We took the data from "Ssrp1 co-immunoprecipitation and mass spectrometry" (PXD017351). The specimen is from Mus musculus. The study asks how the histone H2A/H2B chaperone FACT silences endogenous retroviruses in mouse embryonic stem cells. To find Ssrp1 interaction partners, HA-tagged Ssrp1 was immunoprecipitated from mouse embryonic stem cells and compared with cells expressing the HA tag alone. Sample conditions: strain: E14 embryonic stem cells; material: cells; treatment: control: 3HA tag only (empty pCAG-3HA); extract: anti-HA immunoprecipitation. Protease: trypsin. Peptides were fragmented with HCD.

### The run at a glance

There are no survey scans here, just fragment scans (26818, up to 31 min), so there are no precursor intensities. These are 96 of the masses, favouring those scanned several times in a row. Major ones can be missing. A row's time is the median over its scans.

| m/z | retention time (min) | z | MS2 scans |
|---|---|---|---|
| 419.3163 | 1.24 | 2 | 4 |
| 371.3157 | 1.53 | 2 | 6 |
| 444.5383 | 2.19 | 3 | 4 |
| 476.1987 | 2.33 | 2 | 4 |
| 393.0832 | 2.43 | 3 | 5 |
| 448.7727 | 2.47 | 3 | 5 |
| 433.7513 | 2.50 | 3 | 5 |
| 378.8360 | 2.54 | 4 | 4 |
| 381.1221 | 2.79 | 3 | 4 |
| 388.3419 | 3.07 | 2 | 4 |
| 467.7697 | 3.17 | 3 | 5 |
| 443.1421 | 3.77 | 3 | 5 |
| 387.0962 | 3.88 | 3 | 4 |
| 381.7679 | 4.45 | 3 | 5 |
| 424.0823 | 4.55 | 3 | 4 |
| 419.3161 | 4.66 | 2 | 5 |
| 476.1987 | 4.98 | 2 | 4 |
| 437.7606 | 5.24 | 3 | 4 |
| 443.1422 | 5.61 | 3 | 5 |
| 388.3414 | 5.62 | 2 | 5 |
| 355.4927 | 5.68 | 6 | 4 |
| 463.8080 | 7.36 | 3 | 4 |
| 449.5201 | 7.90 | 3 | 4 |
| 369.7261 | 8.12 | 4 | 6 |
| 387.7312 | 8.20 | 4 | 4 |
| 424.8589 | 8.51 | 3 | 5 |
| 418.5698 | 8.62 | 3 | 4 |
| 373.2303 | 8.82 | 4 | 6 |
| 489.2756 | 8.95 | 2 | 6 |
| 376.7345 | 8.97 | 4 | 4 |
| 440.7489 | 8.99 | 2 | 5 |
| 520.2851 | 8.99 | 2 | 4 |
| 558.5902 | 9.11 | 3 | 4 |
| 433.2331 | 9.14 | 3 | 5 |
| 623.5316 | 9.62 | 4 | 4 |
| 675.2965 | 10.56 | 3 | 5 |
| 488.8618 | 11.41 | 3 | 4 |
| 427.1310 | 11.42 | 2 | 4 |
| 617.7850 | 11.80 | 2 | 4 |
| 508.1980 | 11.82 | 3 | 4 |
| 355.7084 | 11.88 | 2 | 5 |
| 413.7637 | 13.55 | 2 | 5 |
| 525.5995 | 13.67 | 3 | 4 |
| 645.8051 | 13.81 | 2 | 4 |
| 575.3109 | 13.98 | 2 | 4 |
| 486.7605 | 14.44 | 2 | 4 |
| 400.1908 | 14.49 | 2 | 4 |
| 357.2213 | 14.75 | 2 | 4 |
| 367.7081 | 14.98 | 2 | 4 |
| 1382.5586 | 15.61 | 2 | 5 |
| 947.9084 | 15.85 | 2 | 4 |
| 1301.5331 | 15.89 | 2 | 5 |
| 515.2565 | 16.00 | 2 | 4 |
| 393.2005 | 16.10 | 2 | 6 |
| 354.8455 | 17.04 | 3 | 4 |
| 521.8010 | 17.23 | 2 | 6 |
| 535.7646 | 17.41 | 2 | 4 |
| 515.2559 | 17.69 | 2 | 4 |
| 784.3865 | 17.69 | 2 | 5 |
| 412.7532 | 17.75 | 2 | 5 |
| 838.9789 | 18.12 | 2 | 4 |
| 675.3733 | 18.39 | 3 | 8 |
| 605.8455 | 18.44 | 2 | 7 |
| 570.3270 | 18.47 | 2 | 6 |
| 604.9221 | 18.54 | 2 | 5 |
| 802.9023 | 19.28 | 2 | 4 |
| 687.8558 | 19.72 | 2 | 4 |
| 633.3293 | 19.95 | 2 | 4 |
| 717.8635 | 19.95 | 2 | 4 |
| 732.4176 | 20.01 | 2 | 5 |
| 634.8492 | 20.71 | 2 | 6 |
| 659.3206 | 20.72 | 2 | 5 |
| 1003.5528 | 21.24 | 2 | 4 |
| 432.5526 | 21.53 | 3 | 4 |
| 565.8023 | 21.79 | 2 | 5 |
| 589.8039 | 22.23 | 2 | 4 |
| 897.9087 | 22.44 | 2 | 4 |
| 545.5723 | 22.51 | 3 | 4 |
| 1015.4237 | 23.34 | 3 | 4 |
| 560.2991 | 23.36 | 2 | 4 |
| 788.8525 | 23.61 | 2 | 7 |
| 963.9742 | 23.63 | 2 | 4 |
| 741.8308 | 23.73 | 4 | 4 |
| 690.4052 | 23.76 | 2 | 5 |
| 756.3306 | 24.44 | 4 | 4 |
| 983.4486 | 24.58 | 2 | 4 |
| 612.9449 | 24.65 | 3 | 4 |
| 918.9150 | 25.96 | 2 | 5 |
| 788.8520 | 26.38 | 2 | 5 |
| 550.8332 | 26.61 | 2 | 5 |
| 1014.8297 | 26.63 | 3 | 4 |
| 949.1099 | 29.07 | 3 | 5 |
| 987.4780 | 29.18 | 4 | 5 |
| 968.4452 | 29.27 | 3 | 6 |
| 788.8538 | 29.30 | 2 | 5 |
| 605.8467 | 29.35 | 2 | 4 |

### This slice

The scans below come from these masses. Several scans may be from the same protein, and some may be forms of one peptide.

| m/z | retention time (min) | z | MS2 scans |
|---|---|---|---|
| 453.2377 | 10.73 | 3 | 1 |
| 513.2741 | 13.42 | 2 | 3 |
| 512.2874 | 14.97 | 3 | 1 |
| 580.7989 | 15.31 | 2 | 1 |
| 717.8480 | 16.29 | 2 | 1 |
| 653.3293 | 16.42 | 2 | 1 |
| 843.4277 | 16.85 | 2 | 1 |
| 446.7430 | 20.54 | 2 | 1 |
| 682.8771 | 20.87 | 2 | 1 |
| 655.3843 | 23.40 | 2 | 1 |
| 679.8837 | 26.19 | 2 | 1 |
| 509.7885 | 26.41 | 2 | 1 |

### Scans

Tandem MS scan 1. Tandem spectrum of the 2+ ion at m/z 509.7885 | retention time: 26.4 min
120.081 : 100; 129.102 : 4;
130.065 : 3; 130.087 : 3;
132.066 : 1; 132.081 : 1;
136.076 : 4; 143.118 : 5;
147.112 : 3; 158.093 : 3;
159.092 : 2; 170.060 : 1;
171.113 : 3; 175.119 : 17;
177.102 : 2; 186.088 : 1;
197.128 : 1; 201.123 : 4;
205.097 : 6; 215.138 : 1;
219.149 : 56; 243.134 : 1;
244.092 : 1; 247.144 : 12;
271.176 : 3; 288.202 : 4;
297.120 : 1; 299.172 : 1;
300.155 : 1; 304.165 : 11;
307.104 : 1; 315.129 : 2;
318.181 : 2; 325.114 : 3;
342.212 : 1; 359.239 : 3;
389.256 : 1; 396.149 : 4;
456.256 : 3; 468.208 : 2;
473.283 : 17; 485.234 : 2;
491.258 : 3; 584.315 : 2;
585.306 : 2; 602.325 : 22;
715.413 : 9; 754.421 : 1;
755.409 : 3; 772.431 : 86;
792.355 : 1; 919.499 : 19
Fragment ions:
Imm-F: 120.081
int(GL-CO): 143.118
y1-NH3: 158.093
int(GL): 171.113
y1: 175.119
int(FG-CO): 177.102
int(NA): 186.088
int(FG): 205.097
int(LE-CO): 215.138
a2: 219.149
int(LE): 243.134
int(EN): 244.092
b2: 247.144
y2-NH3: 271.176
y2: 288.202
int(ENA-H2O): 297.120
int(NAL): 299.172
int(GLE): 300.155
b3: 304.165
int(ENA): 315.129
int(FGL): 318.181
y3-NH3: 342.212
y3: 359.239
y4-NH3: 456.256
y4: 473.283
y5-H2O: 584.315
y5: 602.325
y6: 715.413
y7-H2O: 754.421
y7-NH3: 755.409
y7: 772.431
y8: 919.499
Call: VFGLENALR
Match confidence: 99%
Protein: Coiled-coil domain-containing protein 77 (Ccdc77, Q9CZH8)

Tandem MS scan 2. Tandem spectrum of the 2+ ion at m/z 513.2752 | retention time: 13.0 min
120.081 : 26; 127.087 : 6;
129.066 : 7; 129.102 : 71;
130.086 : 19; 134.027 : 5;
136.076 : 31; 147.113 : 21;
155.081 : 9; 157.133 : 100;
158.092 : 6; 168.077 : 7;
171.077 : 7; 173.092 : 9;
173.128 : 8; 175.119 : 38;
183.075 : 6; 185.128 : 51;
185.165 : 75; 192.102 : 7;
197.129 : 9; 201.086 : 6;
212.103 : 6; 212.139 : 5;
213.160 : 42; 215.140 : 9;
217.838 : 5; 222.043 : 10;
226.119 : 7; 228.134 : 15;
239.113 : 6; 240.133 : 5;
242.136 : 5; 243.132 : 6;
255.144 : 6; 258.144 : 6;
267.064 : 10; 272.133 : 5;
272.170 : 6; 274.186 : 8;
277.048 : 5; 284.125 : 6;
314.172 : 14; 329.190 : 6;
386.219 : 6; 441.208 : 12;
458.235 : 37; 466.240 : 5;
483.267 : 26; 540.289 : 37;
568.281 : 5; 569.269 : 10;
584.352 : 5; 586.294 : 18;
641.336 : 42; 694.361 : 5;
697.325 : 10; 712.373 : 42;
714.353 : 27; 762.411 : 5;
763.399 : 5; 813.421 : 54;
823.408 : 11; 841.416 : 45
Fragment ions:
int(GP-CO): 127.087
int(GP): 155.081
a2: 157.133
y1-NH3: 158.092
int(AT): 173.092
y1: 175.119
int(EA-H2O): 183.075
b2: 185.128
int(EA): 201.086
int(GPG): 212.103
int(LE-CO): 215.140
y5++: 242.136
int(LE): 243.132
y2-NH3: 255.144
y2: 272.170
b3: 314.172
y3: 329.190
y4: 386.219
y5-NH3: 466.240
y5: 483.267
y6: 540.289
y7: 641.336
y8-H2O: 694.361
y8: 712.373
y9-H2O: 823.408
y9: 841.416
Call: ALEATGPGGPR
Match confidence: 99%
Protein: Centrosomal protein of 131 kDa (Cep131, Q62036)
Further peaks fit a co-eluting peptide: VIVQQPGER, 2+, precursor 513.29. Ions: b2 213.160, y4 458.235, y5 586.294, y6 714.353, y7 813.421

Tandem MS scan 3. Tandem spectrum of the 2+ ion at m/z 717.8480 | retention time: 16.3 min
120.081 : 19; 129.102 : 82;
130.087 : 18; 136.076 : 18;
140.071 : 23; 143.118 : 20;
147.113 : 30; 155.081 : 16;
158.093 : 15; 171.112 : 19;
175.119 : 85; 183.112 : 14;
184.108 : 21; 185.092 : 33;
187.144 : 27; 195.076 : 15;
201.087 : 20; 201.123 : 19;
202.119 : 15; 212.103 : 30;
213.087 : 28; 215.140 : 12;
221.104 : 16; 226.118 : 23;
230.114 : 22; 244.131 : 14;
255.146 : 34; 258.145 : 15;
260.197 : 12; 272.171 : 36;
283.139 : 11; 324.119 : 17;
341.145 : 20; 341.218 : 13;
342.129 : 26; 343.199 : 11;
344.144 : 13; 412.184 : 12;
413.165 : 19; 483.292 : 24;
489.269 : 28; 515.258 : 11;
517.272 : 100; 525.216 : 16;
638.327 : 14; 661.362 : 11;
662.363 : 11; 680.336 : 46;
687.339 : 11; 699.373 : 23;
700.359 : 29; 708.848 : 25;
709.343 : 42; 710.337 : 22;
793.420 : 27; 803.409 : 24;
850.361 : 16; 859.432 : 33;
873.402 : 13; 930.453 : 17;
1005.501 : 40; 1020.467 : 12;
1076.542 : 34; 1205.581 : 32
Fragment ions:
y1-H2O: 129.102
y1-NH3: 130.087
y1: 147.113
a2: 187.144
b2: 215.140
b3: 343.199
y5: 489.269
precursor-NH3++: 708.848
y8: 850.361
y10: 1020.467
Call: TLQAAVAC[+58.0055]EPSASK as its M+1 isotope
Match confidence: 60%
Protein: Coiled-coil domain-containing protein 77 (Ccdc77, Q9CZH8), if the peptide is right

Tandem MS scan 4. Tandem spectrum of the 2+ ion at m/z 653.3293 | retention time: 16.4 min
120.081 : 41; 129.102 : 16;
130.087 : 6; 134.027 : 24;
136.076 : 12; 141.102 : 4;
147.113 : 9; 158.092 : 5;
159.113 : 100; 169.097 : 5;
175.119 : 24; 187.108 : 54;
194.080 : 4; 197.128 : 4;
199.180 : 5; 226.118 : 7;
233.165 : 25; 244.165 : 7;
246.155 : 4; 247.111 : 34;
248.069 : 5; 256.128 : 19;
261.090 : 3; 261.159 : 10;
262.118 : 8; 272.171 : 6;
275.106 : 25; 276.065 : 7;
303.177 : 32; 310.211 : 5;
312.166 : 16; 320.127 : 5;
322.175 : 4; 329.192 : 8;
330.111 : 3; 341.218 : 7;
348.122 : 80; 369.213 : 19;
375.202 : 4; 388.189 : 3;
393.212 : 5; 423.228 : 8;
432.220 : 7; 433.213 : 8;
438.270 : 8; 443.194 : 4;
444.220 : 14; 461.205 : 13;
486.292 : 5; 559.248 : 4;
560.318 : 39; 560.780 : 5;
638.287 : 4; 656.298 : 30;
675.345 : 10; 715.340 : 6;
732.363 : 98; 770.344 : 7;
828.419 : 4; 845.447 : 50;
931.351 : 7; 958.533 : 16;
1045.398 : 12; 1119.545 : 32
Fragment ions:
y1-NH3: 158.092
a2: 159.113
b2-H2O: 169.097
y1: 175.119
b2: 187.108
int(C[+58.0055]L-CO): 247.111
int(VC[+58.0055]): 261.090
int(C[+58.0055]L): 275.106
y2: 303.177
a3: 320.127
b3-H2O: 330.111
b3: 348.122
int(C[+58.0055]LI): 388.189
y7++: 423.228
y3: 432.220
a4: 433.213
b4-H2O: 443.194
b4: 461.205
y4: 560.318
y5: 675.345
y6-NH3: 715.340
y6: 732.363
y7-NH3: 828.419
y7: 845.447
y8: 958.533
y9: 1119.545
Call: SVC[+58.0055]LIGDKEQR
Match confidence: 90%
Protein: SWI/SNF-related matrix-associated actin-dependent regulator of chromatin subfamily A member 5 (Smarca5, Q91ZW3)

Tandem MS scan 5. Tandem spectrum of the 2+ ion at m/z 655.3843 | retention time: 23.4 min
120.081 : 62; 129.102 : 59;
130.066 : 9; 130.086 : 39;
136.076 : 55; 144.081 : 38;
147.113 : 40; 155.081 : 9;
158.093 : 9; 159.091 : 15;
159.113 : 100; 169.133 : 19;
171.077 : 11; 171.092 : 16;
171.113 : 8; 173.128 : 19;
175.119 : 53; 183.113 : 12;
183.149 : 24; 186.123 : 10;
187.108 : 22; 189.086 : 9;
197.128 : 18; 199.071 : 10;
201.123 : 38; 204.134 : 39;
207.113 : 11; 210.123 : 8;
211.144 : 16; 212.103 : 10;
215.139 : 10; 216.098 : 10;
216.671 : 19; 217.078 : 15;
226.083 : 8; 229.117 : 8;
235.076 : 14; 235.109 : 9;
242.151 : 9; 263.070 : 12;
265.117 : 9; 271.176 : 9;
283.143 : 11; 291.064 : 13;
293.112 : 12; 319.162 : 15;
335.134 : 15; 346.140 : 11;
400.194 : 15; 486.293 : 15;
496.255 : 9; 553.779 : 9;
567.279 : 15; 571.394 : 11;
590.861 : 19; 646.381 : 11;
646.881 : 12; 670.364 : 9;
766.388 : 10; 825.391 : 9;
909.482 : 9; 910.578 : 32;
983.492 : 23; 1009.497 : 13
Fragment ions:
y1-NH3: 158.093
y1: 175.119
a2: 216.098
b2-H2O: 226.083
y2-NH3: 271.176
b3: 400.194
y5: 571.394
y10++: 590.861
precursor-H2O++: 646.381
precursor-H2O++ isotope: 646.881
b8: 909.482
y8: 910.578
Call: ENRPLEVALLR
Match confidence: 99%
Protein: SH2 domain-containing protein 3C (Sh2d3c, Q9QZS8)

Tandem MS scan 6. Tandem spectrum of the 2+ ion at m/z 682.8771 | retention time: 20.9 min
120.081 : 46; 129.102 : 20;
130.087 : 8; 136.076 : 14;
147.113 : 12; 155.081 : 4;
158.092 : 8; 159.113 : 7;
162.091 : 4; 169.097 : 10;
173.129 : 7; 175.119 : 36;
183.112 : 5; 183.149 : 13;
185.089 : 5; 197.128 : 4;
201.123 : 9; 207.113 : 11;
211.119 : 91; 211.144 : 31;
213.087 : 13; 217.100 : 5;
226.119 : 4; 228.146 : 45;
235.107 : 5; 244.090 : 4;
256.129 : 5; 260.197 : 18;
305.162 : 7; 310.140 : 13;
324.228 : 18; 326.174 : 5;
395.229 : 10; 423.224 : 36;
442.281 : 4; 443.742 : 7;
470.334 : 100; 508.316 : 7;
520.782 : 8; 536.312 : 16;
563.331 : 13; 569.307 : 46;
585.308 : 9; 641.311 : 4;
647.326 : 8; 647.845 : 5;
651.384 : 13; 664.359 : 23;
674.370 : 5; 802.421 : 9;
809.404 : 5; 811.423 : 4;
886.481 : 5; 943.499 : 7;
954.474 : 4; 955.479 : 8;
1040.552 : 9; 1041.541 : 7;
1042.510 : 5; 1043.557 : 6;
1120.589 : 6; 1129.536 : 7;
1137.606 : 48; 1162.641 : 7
Fragment ions:
Imm-F: 120.081
int(PG): 155.081
y1-NH3: 158.092
y1: 175.119
b2-NH3: 211.119
b2: 228.146
y2-NH3: 305.162
y8++: 443.742
y10++: 520.782
y5: 563.331
y11++: 569.307
b8: 802.421
y8: 886.481
y9: 943.499
y10: 1040.552
b11: 1043.557
y11-NH3: 1120.589
y11: 1137.606
Call: ARPPGPPELGAFR
Match confidence: 99%
Protein: ETS domain-containing transcription factor ERF (Erf, P70459)

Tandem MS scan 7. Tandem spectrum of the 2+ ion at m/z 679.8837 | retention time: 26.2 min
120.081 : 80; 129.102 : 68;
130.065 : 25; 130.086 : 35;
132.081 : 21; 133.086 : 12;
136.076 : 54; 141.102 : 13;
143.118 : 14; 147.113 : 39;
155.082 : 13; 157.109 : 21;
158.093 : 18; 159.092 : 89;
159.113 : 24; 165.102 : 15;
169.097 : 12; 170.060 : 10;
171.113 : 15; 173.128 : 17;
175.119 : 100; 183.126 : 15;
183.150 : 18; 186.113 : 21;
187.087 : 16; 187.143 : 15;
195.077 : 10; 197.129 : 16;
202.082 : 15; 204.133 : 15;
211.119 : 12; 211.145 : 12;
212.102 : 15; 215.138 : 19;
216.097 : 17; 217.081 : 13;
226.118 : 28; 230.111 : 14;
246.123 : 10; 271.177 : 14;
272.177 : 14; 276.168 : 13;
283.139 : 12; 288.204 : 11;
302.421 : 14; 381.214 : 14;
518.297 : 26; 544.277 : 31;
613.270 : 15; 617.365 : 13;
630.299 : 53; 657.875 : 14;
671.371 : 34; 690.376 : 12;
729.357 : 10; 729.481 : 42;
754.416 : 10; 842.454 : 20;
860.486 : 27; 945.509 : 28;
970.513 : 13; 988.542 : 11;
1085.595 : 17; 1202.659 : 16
Fragment ions:
y1-H2O: 157.109
y1-NH3: 158.093
Imm-W: 159.092
y1: 175.119
b2-NH3: 211.119
y2-NH3: 271.177
y2: 288.204
b5-NH3: 613.270
b5: 630.299
precursor-NH3++: 671.371
b7: 842.454
b8: 970.513
y10: 1202.659
Call: RAWTDVIQTLR
Match confidence: 99%
Protein: LINE-1 retrotransposable element ORF1 protein (Lire1, P11260)

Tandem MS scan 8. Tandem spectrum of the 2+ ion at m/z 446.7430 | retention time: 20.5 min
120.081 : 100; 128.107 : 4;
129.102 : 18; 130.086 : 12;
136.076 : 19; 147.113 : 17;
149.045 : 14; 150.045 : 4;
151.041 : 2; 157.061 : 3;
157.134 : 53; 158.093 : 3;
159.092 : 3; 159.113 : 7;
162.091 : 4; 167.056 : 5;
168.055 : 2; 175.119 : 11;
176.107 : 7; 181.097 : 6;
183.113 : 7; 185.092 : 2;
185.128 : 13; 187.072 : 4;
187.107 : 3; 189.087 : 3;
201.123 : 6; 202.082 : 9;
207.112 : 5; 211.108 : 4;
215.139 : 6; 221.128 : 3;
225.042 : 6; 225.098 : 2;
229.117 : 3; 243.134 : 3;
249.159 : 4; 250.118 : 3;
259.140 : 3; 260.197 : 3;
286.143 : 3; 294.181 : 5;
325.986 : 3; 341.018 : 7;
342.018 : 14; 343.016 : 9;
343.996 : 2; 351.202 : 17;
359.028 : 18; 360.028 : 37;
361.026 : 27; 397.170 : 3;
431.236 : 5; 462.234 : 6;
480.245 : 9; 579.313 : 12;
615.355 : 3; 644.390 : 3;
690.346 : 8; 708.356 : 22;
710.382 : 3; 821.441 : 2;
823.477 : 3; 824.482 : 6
Fragment ions:
Imm-F: 120.081
y1-H2O: 129.102
y1-NH3: 130.086
y1: 147.113
a2: 157.134
b2: 185.128
int(EG): 187.072
int(EV-CO): 201.123
int(EV-H2O): 211.108
int(LE-CO): 215.139
int(EV): 229.117
int(LE): 243.134
y2: 294.181
y3: 351.202
y4-H2O: 462.234
y4: 480.245
y5: 579.313
y6-H2O: 690.346
y6: 708.356
y7: 821.441
Call: ALEVEGFK
Match confidence: 99%
Protein: Coiled-coil domain-containing protein 77 (Ccdc77, Q9CZH8)

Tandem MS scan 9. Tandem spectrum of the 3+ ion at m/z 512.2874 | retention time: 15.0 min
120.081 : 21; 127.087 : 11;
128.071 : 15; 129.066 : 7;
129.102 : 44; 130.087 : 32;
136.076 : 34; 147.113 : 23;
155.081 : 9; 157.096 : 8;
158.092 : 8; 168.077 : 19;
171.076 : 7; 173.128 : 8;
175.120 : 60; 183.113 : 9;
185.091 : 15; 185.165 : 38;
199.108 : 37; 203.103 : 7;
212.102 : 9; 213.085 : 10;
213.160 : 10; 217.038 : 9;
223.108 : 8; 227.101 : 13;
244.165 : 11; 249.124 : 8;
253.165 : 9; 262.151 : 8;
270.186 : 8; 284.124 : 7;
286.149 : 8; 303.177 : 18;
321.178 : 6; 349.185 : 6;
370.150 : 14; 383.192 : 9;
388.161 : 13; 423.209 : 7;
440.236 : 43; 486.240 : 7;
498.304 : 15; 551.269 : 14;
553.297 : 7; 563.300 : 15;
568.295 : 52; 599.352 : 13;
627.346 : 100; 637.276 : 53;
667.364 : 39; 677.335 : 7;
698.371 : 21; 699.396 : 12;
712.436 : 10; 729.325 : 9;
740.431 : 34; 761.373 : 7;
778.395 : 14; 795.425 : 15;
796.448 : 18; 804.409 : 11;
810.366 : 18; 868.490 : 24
Fragment ions:
b2-NH3++: 127.087
y1-NH3: 158.092
y1: 175.120
b2-NH3: 253.165
y2-NH3: 286.149
y2: 303.177
y3-NH3: 423.209
y3: 440.236
b4: 498.304
y4-NH3: 551.269
y4: 568.295
a5: 599.352
b5: 627.346
y5: 667.364
a6: 712.436
b6: 740.431
y6-NH3: 778.395
y6: 795.425
b7: 868.490
Call: IRVEEIQVQHQR
Match confidence: 99%
Protein: Coiled-coil domain-containing protein 77 (Ccdc77, Q9CZH8)

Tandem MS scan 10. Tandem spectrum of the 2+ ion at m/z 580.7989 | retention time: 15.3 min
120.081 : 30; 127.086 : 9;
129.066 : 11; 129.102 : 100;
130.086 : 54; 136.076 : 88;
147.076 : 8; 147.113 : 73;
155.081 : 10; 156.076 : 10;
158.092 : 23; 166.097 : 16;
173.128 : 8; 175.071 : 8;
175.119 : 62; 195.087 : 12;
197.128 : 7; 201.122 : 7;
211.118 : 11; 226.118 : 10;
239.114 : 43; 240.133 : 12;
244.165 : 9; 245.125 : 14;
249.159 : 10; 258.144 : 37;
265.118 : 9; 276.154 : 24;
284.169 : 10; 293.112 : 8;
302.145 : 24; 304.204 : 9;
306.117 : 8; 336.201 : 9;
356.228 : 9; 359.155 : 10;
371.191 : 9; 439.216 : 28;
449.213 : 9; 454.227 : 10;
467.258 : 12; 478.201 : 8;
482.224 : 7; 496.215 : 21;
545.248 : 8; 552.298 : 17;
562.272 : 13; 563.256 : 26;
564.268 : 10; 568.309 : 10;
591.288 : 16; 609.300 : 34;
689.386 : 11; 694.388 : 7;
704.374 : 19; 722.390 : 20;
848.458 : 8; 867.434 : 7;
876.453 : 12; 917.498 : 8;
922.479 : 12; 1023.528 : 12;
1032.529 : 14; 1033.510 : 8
Fragment ions:
int(GA): 129.066
y1-H2O: 129.102
y1-NH3: 130.086
Imm-Y: 136.076
y1: 147.113
a2: 211.118
b2: 239.114
y2-H2O: 258.144
int(YE-CO): 265.118
y2: 276.154
int(YE): 293.112
int(TEGA): 359.155
int(EGAI): 371.191
y3: 439.216
b5-H2O: 478.201
b5: 496.215
y4: 552.298
b6-H2O: 591.288
b6: 609.300
a7: 694.388
b7-H2O: 704.374
b7: 722.390
b8-H2O: 867.434
y8: 922.479
y9: 1023.528
Call: HTEGAILYEK
Match confidence: 90%
Protein: SH2 domain-containing protein 3C (Sh2d3c, Q9QZS8)

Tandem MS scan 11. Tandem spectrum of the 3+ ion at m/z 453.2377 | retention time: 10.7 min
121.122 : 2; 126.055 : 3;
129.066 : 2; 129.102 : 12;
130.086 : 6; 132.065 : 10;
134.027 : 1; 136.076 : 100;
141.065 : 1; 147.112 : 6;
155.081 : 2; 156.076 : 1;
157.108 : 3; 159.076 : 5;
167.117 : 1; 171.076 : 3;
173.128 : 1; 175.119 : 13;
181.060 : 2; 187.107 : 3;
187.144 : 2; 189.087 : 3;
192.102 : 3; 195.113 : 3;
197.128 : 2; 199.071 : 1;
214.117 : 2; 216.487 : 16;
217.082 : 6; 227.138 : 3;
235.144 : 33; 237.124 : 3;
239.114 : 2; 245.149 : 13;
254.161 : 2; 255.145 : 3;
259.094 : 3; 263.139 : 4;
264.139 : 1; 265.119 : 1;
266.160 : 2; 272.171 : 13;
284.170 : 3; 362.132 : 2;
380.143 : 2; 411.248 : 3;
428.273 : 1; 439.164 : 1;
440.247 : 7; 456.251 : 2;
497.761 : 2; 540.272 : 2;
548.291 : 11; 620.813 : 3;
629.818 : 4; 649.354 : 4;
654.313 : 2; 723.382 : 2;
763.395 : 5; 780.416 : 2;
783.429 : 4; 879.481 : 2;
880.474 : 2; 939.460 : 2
Fragment ions:
Imm-Y: 136.076
y1-H2O: 157.108
y1: 175.119
int(TD-CO): 189.087
int(TD-H2O): 199.071
int(VN): 214.117
int(TD): 217.082
a2: 235.144
int(YT-CO): 237.124
int(TH): 239.114
y2-H2O: 254.161
y2-NH3: 255.145
b2: 263.139
int(YT): 265.119
y2: 272.171
int(YTD-H2O): 362.132
int(YTD): 380.143
y3-NH3: 411.248
y3: 428.273
y7++: 440.247
y8++: 497.761
y9++: 548.291
y10-H2O++: 620.813
y10++: 629.818
y5-NH3: 649.354
y6-NH3: 763.395
y6: 780.416
y7: 879.481
Call: VYTDVNTHRPR
Match confidence: 99%
Protein: Casein kinase II subunit alpha (Csnk2a1, Q60737)

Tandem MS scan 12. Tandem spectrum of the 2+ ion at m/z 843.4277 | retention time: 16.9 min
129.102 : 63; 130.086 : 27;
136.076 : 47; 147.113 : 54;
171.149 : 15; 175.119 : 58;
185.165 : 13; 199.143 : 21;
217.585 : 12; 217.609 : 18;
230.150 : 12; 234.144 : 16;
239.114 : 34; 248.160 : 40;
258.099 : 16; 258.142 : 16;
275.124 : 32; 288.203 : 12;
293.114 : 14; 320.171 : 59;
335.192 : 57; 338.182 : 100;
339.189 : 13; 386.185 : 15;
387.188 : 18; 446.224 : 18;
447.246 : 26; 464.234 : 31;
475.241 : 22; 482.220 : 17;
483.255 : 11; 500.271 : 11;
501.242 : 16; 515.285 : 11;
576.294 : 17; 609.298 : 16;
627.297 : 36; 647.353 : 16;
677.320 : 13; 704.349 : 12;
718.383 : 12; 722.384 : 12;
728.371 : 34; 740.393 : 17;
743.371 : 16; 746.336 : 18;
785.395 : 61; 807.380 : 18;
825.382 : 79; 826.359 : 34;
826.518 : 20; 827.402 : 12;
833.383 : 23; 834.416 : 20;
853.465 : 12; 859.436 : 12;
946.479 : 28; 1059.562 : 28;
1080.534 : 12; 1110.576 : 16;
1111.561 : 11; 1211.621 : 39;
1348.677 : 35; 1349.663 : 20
Fragment ions:
y1-H2O: 129.102
y1-NH3: 130.086
Imm-Y: 136.076
y1: 147.113
y2-H2O: 230.150
int(HT): 239.114
y2: 248.160
int(HH): 275.124
int(YE): 293.114
b3-H2O: 320.171
y3: 335.192
b3: 338.182
y4-H2O: 446.224
a4: 447.246
y4: 464.234
b4: 475.241
b5: 576.294
y5-H2O: 609.298
y5: 627.297
b6: 704.349
y6-H2O: 722.384
y6: 740.393
y12++: 743.371
b7: 833.383
precursor-H2O++: 834.416
y7: 853.465
b8: 946.479
b9: 1059.562
y9: 1110.576
y10: 1211.621
y11: 1348.677
Call: SLHHTQELLYESTK
Match confidence: 99%
Protein: Coiled-coil domain-containing protein 77 (Ccdc77, Q9CZH8)

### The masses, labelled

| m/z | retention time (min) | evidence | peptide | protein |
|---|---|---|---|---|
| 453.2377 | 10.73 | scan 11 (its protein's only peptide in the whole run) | VYTDVNTHRPR | Csnk2a1 (rests on one peptide) |
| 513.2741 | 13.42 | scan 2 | ALEATGPGGPR | Cep131 |
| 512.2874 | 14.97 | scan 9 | IRVEEIQVQHQR | Ccdc77 |
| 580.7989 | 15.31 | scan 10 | HTEGAILYEK | Sh2d3c |
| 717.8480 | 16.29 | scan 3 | TLQAAVAC[+58.0055]EPSASK as its M+1 isotope (uncertain) | Ccdc77, if the peptide is right |
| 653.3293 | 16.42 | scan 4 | SVC[+58.0055]LIGDKEQR | Smarca5 |
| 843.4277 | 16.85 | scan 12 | SLHHTQELLYESTK | Ccdc77 |
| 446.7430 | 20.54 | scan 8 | ALEVEGFK | Ccdc77 |
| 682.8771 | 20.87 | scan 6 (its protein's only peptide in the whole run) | ARPPGPPELGAFR | Erf (rests on one peptide) |
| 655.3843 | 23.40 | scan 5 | ENRPLEVALLR | Sh2d3c |
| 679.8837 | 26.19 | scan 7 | RAWTDVIQTLR | Lire1 |
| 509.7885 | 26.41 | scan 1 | VFGLENALR | Ccdc77 |

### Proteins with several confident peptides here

- Scans 1, 8, 9 and 12: 4 peptides of Coiled-coil domain-containing protein 77 (Ccdc77, Q9CZH8). These scans cover residues 252-263, 274-287, 414-421 and 479-487 of its 489 residues. Scan 3 may belong here too.
- Scans 5 and 10: 2 peptides of SH2 domain-containing protein 3C (Sh2d3c, Q9QZS8). These scans cover residues 560-570 and 705-714 of its 854 residues.